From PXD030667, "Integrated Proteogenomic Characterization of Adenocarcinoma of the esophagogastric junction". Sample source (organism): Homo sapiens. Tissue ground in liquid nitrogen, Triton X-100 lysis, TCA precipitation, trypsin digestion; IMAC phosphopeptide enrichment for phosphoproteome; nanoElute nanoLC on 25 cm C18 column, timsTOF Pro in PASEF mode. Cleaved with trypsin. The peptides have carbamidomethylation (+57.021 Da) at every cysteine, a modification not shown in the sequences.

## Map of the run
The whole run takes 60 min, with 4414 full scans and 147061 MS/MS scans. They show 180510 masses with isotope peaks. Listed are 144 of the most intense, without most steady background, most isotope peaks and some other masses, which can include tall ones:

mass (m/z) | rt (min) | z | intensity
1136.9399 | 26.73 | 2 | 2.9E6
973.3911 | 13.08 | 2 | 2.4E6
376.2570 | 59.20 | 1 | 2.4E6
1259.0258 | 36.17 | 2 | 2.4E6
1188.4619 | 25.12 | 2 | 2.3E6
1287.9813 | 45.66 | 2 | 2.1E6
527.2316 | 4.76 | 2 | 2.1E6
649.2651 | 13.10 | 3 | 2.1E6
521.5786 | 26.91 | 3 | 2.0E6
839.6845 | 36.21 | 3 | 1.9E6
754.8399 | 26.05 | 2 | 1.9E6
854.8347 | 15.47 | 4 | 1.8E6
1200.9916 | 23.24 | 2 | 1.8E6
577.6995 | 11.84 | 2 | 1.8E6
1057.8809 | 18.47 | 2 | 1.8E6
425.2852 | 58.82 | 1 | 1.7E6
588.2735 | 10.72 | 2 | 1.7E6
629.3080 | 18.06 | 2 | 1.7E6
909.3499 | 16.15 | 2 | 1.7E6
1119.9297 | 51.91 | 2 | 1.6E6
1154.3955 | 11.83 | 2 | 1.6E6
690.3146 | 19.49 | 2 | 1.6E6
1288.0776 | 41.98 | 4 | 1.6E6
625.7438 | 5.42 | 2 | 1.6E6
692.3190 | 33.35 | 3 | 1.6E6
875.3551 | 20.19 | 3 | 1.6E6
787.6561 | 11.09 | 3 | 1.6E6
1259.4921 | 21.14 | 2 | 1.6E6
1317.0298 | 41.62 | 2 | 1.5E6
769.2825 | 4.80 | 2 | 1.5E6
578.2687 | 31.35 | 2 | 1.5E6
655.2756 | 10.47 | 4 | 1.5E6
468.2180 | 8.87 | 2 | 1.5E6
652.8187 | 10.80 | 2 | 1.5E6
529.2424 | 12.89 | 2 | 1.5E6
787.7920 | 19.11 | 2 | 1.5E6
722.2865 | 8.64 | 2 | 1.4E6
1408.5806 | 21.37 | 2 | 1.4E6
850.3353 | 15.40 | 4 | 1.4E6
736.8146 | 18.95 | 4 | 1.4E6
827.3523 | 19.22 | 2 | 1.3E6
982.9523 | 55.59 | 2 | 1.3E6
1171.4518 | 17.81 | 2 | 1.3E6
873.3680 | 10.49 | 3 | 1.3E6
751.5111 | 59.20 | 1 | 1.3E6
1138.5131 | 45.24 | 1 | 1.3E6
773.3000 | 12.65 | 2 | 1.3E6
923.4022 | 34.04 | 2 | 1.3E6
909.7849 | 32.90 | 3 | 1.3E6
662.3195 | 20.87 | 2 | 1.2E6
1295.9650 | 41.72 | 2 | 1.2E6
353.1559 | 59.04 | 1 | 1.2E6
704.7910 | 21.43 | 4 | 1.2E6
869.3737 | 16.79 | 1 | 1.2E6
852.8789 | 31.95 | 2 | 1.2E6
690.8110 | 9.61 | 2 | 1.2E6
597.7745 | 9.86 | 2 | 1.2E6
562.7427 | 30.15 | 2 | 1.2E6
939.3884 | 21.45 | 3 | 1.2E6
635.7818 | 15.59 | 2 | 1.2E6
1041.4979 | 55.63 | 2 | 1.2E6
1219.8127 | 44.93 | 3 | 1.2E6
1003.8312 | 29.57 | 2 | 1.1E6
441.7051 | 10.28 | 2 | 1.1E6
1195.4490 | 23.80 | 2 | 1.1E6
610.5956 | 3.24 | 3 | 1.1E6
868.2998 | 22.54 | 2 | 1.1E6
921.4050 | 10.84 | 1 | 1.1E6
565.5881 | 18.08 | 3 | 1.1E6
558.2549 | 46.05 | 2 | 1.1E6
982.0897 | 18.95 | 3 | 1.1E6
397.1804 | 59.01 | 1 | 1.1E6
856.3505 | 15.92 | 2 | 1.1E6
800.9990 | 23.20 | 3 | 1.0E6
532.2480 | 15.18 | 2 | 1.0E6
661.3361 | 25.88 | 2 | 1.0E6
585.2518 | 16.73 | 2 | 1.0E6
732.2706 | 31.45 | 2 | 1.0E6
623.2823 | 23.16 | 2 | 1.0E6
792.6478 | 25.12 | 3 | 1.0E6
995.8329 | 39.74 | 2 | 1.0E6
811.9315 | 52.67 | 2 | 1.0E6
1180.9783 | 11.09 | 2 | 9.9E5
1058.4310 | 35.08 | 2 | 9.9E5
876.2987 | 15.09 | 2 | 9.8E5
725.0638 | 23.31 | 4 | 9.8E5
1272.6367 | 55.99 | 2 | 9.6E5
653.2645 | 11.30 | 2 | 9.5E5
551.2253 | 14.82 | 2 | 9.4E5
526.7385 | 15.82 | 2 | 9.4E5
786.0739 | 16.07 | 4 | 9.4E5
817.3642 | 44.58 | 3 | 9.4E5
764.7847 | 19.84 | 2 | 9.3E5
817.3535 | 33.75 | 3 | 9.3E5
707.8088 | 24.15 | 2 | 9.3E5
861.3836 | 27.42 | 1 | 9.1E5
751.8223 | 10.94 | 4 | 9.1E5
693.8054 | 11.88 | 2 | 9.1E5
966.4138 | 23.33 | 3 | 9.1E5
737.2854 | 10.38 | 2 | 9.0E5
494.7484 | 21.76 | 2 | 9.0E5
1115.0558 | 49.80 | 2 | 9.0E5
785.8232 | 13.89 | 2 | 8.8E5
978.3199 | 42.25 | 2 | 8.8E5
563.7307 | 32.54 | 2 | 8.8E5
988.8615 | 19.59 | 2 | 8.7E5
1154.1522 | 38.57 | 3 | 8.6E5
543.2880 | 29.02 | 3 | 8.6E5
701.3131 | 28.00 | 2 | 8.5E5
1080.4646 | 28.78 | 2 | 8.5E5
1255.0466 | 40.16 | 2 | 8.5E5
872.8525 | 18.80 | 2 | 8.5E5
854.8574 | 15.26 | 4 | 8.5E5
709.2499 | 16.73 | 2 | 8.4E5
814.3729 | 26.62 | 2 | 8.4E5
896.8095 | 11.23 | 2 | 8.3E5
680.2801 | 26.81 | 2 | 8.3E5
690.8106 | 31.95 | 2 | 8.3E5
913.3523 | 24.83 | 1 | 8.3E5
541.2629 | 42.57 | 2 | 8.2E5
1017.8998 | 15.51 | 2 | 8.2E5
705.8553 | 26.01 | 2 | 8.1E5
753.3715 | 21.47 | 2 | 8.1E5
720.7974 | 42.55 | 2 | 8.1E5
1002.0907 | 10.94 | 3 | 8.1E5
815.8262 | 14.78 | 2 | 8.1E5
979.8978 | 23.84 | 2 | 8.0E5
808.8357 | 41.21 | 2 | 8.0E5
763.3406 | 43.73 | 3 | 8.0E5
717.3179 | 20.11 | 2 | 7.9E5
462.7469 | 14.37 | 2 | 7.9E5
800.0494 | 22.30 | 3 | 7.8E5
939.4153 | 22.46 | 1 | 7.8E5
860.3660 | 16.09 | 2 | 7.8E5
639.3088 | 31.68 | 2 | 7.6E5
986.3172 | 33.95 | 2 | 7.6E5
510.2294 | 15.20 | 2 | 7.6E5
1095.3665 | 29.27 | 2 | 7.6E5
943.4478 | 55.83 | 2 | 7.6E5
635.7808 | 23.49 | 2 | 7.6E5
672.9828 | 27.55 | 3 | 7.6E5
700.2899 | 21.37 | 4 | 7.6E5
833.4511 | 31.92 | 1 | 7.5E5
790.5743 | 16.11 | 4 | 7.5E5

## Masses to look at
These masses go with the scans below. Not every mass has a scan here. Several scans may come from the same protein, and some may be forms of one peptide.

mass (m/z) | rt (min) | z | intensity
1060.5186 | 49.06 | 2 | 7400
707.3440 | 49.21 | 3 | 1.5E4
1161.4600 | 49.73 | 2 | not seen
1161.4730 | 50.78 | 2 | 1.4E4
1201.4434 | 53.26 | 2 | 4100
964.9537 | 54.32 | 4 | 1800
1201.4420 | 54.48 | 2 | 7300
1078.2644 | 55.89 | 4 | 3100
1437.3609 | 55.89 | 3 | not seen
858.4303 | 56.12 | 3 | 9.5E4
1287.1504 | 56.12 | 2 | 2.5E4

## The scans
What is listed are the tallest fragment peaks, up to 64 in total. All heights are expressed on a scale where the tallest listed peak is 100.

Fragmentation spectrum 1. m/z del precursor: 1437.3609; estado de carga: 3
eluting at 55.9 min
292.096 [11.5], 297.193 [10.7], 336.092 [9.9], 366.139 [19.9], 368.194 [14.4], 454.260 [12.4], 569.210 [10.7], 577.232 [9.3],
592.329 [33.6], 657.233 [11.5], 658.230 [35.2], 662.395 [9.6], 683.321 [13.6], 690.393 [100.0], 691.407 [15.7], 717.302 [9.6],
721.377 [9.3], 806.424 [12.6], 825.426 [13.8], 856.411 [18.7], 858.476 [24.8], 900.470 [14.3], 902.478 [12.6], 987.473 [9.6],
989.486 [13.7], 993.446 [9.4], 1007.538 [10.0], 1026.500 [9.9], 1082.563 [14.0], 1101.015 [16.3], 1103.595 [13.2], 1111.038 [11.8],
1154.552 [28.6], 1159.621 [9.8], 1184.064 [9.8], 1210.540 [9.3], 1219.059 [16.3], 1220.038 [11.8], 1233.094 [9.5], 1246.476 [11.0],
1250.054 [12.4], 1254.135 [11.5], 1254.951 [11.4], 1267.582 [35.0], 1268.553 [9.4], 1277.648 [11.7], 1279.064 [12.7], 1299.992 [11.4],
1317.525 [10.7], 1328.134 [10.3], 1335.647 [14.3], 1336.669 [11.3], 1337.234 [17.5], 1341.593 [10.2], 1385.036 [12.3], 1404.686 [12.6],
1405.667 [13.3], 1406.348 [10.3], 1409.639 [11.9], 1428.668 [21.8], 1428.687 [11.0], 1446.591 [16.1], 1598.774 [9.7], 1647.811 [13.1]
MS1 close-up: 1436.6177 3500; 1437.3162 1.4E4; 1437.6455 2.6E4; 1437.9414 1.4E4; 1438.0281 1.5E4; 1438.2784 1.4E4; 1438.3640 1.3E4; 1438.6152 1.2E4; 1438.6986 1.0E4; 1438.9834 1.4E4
ID: (ac)-AQVLHVPAPFPGTPGPAS(ph)PPAFPAKDPDPPYSVETPYGYR
Estimated probability: 35%
Also possible: (ac)-AQVLHVPAPFPGT(ph)PGPASPPAFPAKDPDPPYSVETPYGYR - 20%
Same sequence; the site is what is uncertain.
Protein: KN motif and ankyrin repeat domain-containing protein 2 (KANK2, Q63ZY3), if the peptide is right
Assignments for the first candidate: b6 = 690.393 | b8 = 858.476 | y26(2+) = 1428.668 | b26(2+) = 1335.647 | precursor-98(3+) = 1404.686 | b4 = 454.260 | y12 = 1428.687 | int. PAK = 297.193 | b21-98(2+) = 1007.538 | int. PAS(ph) = 336.092 | y18(2+) = 1026.500 | y21(2+) = 1184.064 | a6 = 662.395

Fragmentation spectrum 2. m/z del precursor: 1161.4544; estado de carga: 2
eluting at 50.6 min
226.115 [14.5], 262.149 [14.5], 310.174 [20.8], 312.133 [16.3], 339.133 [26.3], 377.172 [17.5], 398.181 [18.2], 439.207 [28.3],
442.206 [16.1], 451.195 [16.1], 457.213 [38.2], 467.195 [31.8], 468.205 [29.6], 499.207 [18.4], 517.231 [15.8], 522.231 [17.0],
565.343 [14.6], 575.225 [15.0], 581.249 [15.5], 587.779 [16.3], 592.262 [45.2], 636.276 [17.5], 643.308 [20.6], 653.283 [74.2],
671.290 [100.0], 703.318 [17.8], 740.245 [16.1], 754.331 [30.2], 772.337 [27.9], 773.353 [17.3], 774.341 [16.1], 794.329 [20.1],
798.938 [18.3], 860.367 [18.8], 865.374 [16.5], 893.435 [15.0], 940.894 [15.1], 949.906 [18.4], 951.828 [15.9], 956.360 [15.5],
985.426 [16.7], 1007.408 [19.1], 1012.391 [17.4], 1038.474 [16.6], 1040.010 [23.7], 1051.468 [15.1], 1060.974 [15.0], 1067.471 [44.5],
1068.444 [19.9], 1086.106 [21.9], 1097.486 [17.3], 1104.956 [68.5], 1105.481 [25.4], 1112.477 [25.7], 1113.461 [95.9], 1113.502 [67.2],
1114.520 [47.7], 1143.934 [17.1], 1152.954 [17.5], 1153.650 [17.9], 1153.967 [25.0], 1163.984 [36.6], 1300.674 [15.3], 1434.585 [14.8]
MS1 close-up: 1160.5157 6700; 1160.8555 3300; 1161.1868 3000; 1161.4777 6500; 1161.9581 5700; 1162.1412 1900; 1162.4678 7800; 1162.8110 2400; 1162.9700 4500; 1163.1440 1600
ID: GPGSWWTSTES(ph)LCSNASGDSR
Estimated probability: 35%
Also possible: GPGSWWTSTESLCS(ph)NASGDSR - 25%; GPGSWWTS(ph)TESLCSNASGDSR - 20%; GPGSWWTST(ph)ESLCSNASGDSR - 5%
Same sequence; the site is what is uncertain.
Protein: KN motif and ankyrin repeat domain-containing protein 2 (KANK2, Q63ZY3)
Assignments for the first candidate: b6 = 671.290 | b6-18 = 653.283 | y6 = 592.262 | b7-18 = 754.331 | b7 = 772.337 | y3 = 377.172 | y17(2+) = 1012.391 | y2 = 262.149

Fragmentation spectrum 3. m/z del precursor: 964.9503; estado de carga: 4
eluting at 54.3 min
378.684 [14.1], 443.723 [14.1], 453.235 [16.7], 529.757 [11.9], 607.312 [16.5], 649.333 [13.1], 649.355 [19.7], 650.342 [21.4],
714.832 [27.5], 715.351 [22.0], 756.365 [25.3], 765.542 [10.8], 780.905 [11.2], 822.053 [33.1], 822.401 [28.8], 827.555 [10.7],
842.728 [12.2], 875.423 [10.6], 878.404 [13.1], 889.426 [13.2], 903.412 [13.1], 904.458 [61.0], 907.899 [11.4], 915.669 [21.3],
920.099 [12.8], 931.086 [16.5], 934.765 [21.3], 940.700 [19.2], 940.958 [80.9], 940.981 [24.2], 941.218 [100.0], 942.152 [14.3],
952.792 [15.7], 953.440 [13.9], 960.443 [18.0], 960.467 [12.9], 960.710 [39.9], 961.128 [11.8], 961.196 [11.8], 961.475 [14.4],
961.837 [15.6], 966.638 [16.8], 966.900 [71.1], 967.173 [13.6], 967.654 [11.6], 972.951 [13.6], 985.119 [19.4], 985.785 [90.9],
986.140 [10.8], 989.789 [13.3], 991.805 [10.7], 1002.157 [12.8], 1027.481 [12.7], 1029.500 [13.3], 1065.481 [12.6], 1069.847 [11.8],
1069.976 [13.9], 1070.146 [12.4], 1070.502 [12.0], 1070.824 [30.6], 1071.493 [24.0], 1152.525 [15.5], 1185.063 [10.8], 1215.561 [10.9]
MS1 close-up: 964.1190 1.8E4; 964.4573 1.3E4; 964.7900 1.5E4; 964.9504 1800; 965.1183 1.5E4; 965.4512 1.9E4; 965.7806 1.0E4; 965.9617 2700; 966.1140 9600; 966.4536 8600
ID: unknown

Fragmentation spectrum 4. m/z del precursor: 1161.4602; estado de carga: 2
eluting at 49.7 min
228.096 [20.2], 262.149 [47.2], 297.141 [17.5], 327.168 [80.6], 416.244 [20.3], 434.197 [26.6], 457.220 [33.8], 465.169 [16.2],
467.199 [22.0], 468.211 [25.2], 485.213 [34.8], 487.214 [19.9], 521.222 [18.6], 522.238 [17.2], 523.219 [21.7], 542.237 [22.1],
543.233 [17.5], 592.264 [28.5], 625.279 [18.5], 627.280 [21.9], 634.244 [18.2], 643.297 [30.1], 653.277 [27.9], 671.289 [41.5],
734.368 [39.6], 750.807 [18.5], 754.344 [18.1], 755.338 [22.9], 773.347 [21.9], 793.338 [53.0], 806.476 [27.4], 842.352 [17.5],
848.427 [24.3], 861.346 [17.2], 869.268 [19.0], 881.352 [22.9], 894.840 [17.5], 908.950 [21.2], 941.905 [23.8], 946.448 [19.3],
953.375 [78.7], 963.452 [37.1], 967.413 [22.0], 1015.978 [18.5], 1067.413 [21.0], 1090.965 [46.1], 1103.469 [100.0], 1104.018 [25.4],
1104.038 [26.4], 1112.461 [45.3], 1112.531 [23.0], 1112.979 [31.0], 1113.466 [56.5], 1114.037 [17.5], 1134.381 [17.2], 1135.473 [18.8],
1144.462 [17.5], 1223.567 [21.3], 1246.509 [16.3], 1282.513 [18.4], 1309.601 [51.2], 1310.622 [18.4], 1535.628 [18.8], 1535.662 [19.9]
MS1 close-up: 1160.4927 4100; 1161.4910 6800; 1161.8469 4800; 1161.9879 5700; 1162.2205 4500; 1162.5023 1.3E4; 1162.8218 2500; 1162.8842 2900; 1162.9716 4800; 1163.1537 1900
ID: GPGSWWTSTES(ph)LCSNASGDSR
Estimated probability: 40%
Also possible: GPGSWWTS(ph)TESLCSNASGDSR - 30%; GPGSWWT(ph)STESLCSNASGDSR - 10%; GPGSWWTST(ph)ESLCSNASGDSR - 10%
Same sequence; the site is what is uncertain.
Protein: KN motif and ankyrin repeat domain-containing protein 2 (KANK2, Q63ZY3)
Assignments for the first candidate: y9 = 953.375 | y8 = 793.338 | y2 = 262.149 | precursor-98(2+) = 1112.461 | b6 = 671.289 | b5 = 485.213 | a5 = 457.220 | a6 = 643.297 | y6 = 592.264 | b6-18 = 653.277 | y4 = 434.197 | b5-18 = 467.199 | y11-98 = 1135.473

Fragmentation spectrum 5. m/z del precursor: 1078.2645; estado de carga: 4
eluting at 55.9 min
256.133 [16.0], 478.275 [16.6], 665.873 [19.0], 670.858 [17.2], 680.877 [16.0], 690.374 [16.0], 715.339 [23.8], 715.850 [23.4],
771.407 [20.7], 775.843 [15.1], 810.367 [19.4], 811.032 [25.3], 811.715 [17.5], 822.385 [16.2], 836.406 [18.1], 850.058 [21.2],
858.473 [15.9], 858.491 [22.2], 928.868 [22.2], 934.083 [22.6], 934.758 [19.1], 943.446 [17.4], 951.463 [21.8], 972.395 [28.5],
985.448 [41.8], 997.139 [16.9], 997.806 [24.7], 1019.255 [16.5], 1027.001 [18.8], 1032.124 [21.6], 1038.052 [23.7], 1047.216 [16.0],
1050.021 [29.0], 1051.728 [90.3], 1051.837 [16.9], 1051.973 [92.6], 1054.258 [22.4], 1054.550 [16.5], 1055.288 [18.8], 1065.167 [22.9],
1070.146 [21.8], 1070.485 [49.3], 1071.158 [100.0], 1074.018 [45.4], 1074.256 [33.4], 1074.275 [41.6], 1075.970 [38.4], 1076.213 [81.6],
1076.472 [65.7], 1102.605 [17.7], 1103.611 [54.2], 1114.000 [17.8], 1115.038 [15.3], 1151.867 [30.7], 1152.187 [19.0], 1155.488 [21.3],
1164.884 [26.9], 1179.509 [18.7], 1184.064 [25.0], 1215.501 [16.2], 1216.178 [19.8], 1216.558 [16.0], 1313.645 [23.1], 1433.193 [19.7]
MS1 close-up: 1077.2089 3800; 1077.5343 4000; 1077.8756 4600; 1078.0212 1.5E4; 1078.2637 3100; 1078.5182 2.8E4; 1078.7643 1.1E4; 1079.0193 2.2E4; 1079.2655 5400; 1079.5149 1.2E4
ID: (ac)-AQVLHVPAPFPGTPGPASPPAFPAKDPDPPY(ph)SVETPYGYR
Estimated probability: 15%
Also possible: (ac)-AQVLHVPAPFPGTPGPASPPAFPAKDPDPPYSVETPYGY(ph)R - 10%; (ac)-AQVLHVPAPFPGTPGPASPPAFPAKDPDPPYSVETPY(ph)GYR - 10%; (ac)-AQVLHVPAPFPGTPGPASPPAFPAKDPDPPYSVET(ph)PYGYR - 5%
Same sequence; the site is what is uncertain.
Protein: KN motif and ankyrin repeat domain-containing protein 2 (KANK2, Q63ZY3), if the peptide is right
Assignments for the first candidate: y30(3+) iso1 = 1070.485 | precursor-17(4+) = 1074.018 | precursor-17(4+) iso1 = 1074.275 | b8 = 858.491 | y30(3+) = 1070.146 | b10 = 1102.605 | b13-17(2+) = 670.858 | b9(2+) = 478.275

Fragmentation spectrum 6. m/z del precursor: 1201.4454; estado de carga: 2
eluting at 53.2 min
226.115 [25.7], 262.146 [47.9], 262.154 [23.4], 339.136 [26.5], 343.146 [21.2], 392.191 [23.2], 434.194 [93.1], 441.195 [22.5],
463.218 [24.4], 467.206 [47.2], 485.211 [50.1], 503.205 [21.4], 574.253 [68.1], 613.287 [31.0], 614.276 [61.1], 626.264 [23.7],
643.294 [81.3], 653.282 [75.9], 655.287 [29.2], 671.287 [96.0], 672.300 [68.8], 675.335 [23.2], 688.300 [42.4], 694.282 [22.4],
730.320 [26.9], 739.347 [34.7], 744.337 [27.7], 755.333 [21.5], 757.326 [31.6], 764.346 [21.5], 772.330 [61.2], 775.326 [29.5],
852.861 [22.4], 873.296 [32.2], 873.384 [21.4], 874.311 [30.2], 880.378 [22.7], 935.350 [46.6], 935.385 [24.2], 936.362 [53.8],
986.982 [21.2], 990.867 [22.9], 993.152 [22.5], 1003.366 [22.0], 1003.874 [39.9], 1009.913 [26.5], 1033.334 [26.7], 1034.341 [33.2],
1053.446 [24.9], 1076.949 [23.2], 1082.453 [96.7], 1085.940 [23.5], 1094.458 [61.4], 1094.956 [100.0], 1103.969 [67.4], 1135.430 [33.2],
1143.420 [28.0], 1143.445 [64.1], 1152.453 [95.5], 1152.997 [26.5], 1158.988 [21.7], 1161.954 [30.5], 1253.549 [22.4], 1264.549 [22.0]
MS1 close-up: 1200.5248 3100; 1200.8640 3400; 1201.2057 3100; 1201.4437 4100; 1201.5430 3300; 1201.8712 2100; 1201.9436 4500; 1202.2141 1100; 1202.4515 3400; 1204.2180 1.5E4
ID: GPGSWWTS(ph)TESLCSNAS(ph)GDSR
Estimated probability: 40%
Also possible: GPGSWWTSTES(ph)LCSNAS(ph)GDSR - 25%; GPGSWWTST(ph)ESLCSNAS(ph)GDSR - 15%; GPGSWWT(ph)STESLCSNAS(ph)GDSR - 5%
Same sequence; the site is what is uncertain.
Protein: KN motif and ankyrin repeat domain-containing protein 2 (KANK2, Q63ZY3)
Assignments for the first candidate: b6 = 671.287 | precursor-98(2+) = 1152.453 | y4 = 434.194 | a6 = 643.294 | b6-18 = 653.282 | y6-98 = 574.253 | b7 = 772.330 | y9-98 iso1 = 936.362 | b5 = 485.211 | b5-18 = 467.206 | y9-98 = 935.350 | y7-98 = 688.300 | y17-98(2+) iso1 = 1003.874 | y9 iso1 = 1034.341 | y8 = 873.296 | y8-98 = 775.326 | a7 = 744.337 | y9 = 1033.334 | y2 = 262.154 | y17-98(2+) = 1003.366

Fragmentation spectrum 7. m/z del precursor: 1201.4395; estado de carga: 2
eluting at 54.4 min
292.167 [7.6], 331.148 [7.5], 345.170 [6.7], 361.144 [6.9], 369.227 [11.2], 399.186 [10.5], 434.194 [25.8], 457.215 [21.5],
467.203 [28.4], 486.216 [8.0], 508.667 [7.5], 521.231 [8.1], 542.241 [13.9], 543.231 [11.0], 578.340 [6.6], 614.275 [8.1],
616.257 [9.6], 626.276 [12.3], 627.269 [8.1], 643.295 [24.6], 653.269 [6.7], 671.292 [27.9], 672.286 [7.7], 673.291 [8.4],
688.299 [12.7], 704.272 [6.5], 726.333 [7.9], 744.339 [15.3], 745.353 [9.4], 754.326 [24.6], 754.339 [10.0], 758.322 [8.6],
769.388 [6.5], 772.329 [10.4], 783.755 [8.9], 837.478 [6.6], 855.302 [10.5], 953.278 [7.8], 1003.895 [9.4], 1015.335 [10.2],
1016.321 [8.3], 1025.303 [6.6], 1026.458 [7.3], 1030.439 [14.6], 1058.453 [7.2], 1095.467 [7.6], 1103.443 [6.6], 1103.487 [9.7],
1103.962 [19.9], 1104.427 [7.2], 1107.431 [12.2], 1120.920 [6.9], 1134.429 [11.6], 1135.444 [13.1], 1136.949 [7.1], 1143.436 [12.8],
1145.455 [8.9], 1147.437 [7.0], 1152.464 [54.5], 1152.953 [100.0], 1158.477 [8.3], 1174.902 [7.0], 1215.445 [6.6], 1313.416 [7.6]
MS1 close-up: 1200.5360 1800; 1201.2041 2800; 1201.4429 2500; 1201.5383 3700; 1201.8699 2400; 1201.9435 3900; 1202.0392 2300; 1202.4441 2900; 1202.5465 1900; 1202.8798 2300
ID: GPGSWWTSTESLCS(ph)NAS(ph)GDSR
Estimated probability: 80%
Also possible: GPGSWWTSTESLCS(ph)NASGDS(ph)R - 5%
Same sequence; the site is what is uncertain.
Protein: KN motif and ankyrin repeat domain-containing protein 2 (KANK2, Q63ZY3)
Assignments for the first candidate: precursor-98(2+) = 1152.464 | b5-18 = 467.203 | b6 = 671.292 | y4 = 434.194 | b7-18 = 754.326 | a6 = 643.295 | a7 = 744.339 | y7-98 = 688.299 | y8-98 = 855.302 | b7 = 772.329 | y9-98 = 1015.335 | b11-18 = 1158.477 | y8 = 953.278 | y11 = 1313.416 | b6-18 = 653.269 | y11-98 = 1215.445

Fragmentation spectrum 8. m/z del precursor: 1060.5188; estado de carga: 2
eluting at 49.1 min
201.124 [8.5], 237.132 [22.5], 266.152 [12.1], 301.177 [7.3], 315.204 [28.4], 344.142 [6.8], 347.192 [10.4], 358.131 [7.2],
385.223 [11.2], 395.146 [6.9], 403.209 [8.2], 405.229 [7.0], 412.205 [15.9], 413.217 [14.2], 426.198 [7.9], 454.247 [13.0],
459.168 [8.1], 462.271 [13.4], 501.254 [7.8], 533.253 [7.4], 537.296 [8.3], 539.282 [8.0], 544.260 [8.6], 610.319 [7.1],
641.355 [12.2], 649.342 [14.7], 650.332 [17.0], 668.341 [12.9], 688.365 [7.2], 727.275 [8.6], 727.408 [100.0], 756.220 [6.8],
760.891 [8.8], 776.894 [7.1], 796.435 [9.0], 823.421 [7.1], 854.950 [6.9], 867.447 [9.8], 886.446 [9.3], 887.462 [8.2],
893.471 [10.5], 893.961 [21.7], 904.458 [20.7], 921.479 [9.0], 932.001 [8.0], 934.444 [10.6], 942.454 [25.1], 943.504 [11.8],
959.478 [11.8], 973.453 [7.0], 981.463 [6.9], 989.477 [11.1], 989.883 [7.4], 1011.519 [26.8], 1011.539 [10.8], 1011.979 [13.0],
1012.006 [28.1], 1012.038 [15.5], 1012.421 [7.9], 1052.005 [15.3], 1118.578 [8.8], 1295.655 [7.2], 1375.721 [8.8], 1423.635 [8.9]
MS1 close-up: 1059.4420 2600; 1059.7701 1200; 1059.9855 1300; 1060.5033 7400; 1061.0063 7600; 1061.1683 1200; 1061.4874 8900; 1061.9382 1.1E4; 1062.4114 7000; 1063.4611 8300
ID: HVPAPFPGTPGPAS(ph)PPAFPAK
Estimated probability: 99%
Protein: KN motif and ankyrin repeat domain-containing protein 2 (KANK2, Q63ZY3)
Assignments: y7 = 727.408 | y3 = 315.204 | y19(2+) = 942.454 | b2 = 237.132 | b9 = 904.458 | precursor-98(2+) iso1 = 1012.038 | precursor-17(2+) = 1052.005 | b6 = 649.342 | int. PAPF = 413.217 | y4 = 462.271 | precursor-98(2+) = 1011.539 | y19-98(2+) = 893.471 | b9-18 = 886.446 | y8-98 = 796.435 | y12-98 = 1118.578 | y16-98(2+) = 760.891 | y2-17 = 201.124 | b10(2+) = 501.254 | b14-98 = 1295.655 | y13-98(2+) = 610.319 | b4 = 405.229

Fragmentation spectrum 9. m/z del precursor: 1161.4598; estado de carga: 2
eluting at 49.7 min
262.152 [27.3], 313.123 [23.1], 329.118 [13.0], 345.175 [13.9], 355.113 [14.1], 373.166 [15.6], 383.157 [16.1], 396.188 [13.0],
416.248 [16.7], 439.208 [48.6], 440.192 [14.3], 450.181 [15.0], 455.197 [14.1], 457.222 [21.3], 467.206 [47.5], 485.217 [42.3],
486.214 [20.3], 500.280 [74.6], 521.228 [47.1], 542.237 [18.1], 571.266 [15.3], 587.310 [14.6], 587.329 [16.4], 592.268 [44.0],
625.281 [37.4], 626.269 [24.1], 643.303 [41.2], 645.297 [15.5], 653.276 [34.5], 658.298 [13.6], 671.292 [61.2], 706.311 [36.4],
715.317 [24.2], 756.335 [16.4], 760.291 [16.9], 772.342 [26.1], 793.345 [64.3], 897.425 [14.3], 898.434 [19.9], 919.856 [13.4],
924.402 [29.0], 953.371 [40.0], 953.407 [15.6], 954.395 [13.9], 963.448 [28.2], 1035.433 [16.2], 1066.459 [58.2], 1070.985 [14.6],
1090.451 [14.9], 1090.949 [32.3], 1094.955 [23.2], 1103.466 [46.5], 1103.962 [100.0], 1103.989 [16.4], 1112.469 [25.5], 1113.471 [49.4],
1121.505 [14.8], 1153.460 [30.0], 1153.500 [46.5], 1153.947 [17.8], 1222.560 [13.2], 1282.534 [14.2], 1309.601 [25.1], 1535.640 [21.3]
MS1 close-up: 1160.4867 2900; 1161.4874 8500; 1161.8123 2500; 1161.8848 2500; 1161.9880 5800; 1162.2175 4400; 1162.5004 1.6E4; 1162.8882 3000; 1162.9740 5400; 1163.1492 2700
ID: GPGSWWTS(ph)TESLCSNASGDSR
Estimated probability: 85%
Also possible: GPGSWWTST(ph)ESLCSNASGDSR - 10%; GPGSWWT(ph)STESLCSNASGDSR - 5%
Same sequence; the site is what is uncertain.
Protein: KN motif and ankyrin repeat domain-containing protein 2 (KANK2, Q63ZY3)
Assignments for the first candidate: y8 = 793.345 | b6 = 671.292 | y10 = 1066.459 | b5-18 = 467.206 | y5 = 521.228 | y11 = 1153.500 | y6 = 592.268 | b5 = 485.217 | a6 = 643.303 | y9 = 953.371 | y7 = 706.311 | b6-18 = 653.276 | y2 = 262.152 | b7 = 772.342 | precursor-98(2+) = 1112.469 | int. PGSWWT = 715.317 | a5 = 457.222 | y19-98(2+) = 1035.433 | y12 = 1282.534

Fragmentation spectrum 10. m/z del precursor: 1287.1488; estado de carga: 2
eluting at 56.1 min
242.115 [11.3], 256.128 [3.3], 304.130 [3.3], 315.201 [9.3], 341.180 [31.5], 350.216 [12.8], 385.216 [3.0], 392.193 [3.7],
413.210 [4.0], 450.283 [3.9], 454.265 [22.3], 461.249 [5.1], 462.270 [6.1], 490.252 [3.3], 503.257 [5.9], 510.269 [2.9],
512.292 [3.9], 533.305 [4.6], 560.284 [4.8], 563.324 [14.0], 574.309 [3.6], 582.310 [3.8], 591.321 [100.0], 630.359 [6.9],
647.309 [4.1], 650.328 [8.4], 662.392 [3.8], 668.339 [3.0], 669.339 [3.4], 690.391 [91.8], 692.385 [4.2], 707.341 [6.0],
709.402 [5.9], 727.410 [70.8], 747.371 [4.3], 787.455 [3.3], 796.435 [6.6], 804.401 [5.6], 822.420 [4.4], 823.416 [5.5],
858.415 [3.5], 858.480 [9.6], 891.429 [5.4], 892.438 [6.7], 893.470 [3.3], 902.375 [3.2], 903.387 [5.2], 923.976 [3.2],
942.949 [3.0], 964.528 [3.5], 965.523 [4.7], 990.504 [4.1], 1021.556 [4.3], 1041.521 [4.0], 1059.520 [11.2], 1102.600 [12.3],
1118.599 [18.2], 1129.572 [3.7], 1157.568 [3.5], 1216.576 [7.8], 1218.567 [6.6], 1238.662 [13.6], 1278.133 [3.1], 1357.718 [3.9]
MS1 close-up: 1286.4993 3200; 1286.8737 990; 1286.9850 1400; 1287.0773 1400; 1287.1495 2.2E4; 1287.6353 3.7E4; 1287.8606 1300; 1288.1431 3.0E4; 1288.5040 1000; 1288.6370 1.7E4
Compared with scan 8, this peptide measures about 453.26 Da heavier. Shared peaks include that scan's y3, y4 and y7. Moved by the same mass: that scan's b2 to 690.391 (b6 here), b4 to 858.480 (b8 here), b6 to 1102.600 (b10 here), b9 to 1357.718 (b13 here).
ID: (ac)-AQVLHVPAPFPGTPGPAS(ph)PPAFPAK
Estimated probability: 99%
Protein: KN motif and ankyrin repeat domain-containing protein 2 (KANK2, Q63ZY3)
Assignments: b5 = 591.321 | b6 = 690.391 | y7 = 727.410 | b3 = 341.180 | b4 = 454.265 | y12-98 = 1118.599 | a5 = 563.324 | b12-18 = 1238.662 | int. VLH = 350.216 | b10 = 1102.600 | b2 = 242.115 | b8 = 858.480 | y3 = 315.201 | y12 = 1216.576 | y6 = 630.359 | y8-98 = 796.435 | y4 = 462.270 | y5 = 533.305 | y11-98 = 1021.556 | b13 = 1357.718 | a6 = 662.392 | b23-98(2+) = 1129.572 | y17(2+) = 858.415 | y10-98 = 964.528 | y19-98(2+) = 893.470 | int. PGT = 256.128 | b7 = 787.455 | precursor-18(2+) = 1278.133 | int. PAPFP = 510.269

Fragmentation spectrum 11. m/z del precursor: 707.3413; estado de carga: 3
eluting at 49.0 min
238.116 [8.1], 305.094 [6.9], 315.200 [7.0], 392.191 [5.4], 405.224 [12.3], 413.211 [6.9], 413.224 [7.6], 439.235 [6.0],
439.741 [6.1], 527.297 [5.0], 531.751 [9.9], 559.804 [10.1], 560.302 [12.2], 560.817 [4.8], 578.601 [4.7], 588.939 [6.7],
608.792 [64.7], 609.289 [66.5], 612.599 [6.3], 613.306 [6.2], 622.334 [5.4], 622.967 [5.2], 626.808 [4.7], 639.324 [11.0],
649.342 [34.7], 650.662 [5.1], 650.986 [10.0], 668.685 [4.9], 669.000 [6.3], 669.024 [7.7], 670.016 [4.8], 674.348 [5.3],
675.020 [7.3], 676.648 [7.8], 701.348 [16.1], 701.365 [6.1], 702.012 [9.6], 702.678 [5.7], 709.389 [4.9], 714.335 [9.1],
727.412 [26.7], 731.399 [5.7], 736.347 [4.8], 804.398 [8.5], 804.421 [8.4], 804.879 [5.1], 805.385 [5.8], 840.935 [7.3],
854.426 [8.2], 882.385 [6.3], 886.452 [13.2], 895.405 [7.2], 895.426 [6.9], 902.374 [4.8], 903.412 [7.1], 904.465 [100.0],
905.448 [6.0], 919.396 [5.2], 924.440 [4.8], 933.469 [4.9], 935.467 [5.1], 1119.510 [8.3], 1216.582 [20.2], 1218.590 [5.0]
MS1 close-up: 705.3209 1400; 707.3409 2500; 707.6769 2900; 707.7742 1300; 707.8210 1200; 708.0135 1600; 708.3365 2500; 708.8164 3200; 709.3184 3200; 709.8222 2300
The same neutral mass as scan 8, in a different charge state and at about the same time. Recurring here: that scan's b4, b6, b9, y3 and y7.
ID: HVPAPFPGTPGPAS(ph)PPAFPAK
Estimated probability: 90%
Protein: KN motif and ankyrin repeat domain-containing protein 2 (KANK2, Q63ZY3)
Assignments: b9 = 904.465 | y12(2+) iso1 = 609.289 | y12(2+) = 608.792 | b6 = 649.342 | y7 = 727.412 | y12 = 1216.582 | precursor-18(3+) = 701.348 | b9-18 = 886.452 | b4 = 405.224 | y12-98(2+) iso1 = 560.302 | y12-98(2+) = 559.804 | y10(2+) = 531.751 | y11 = 1119.510 | b18-98(2+) = 854.426 | b18(2+) = 903.412 | y3 = 315.200 | y19-18(2+) = 933.469 | y15(2+) = 736.347

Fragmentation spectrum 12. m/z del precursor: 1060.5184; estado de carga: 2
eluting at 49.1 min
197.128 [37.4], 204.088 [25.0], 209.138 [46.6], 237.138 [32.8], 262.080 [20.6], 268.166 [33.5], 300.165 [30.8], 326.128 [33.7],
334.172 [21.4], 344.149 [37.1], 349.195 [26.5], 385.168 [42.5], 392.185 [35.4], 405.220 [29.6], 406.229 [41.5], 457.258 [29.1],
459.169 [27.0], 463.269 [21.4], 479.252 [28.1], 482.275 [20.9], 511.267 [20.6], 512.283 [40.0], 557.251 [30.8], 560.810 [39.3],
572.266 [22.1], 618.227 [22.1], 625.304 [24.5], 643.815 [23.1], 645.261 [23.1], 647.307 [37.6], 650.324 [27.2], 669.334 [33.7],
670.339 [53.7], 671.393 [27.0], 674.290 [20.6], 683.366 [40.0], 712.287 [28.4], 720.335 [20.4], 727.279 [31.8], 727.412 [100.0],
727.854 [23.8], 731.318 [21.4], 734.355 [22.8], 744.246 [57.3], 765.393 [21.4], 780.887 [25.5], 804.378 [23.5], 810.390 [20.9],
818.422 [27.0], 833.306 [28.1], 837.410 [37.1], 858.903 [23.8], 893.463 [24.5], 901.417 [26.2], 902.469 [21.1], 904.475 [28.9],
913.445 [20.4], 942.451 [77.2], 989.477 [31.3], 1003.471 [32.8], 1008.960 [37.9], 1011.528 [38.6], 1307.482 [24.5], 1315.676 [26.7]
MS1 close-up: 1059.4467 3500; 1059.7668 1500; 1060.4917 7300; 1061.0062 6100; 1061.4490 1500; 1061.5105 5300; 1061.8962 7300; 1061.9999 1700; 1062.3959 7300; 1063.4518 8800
ID: HVPAPFPGTPGPAS(ph)PPAFPAK
Estimated probability: 45%
Protein: KN motif and ankyrin repeat domain-containing protein 2 (KANK2, Q63ZY3), if the peptide is right
Assignments: y7 = 727.412 | y19(2+) = 942.451 | a2 = 209.138 | precursor-98(2+) = 1011.528 | int. VPA = 268.166 | b2 = 237.138 | b4 = 405.220 | b9 = 904.475 | b17-98(2+) = 780.887 | y19-98(2+) = 893.463 | y15-17(2+) = 727.854 | y11-98(2+) = 511.267

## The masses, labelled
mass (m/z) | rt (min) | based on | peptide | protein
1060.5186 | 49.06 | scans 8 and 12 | HVPAPFPGTPGPAS(ph)PPAFPAK | KANK2
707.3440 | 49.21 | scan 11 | HVPAPFPGTPGPAS(ph)PPAFPAK | KANK2
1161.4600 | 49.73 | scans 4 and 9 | GPGSWWTS(ph)TESLCSNASGDSR (site uncertain) | KANK2
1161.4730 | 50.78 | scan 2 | GPGSWWTSTES(ph)LCSNASGDSR (site uncertain) | KANK2
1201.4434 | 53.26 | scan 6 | GPGSWWTS(ph)TESLCSNAS(ph)GDSR (site uncertain) | KANK2
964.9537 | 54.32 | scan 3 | not assigned | -
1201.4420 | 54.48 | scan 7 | GPGSWWTSTESLCS(ph)NAS(ph)GDSR (site uncertain) | KANK2
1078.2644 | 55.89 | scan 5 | (ac)-AQVLHVPAPFPGTPGPASPPAFPAKDPDPPY(ph)SVETPYGYR (only a guess) | KANK2, if the peptide is right
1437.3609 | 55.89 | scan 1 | (ac)-AQVLHVPAPFPGTPGPAS(ph)PPAFPAKDPDPPYSVETPYGYR (only a guess) | KANK2, if the peptide is right
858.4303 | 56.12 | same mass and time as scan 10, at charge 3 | (ac)-AQVLHVPAPFPGTPGPAS(ph)PPAFPAK | KANK2
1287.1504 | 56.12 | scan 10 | (ac)-AQVLHVPAPFPGTPGPAS(ph)PPAFPAK | KANK2

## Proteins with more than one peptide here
- Scans 2, 4, 6, 7, 8, 9, 10 and 11: 3 peptides of KN motif and ankyrin repeat domain-containing protein 2 (KANK2, Q63ZY3). These scans cover residues 2-26 and 76-96 of its 851 residues. Scans 1, 5 and 12 may belong here too.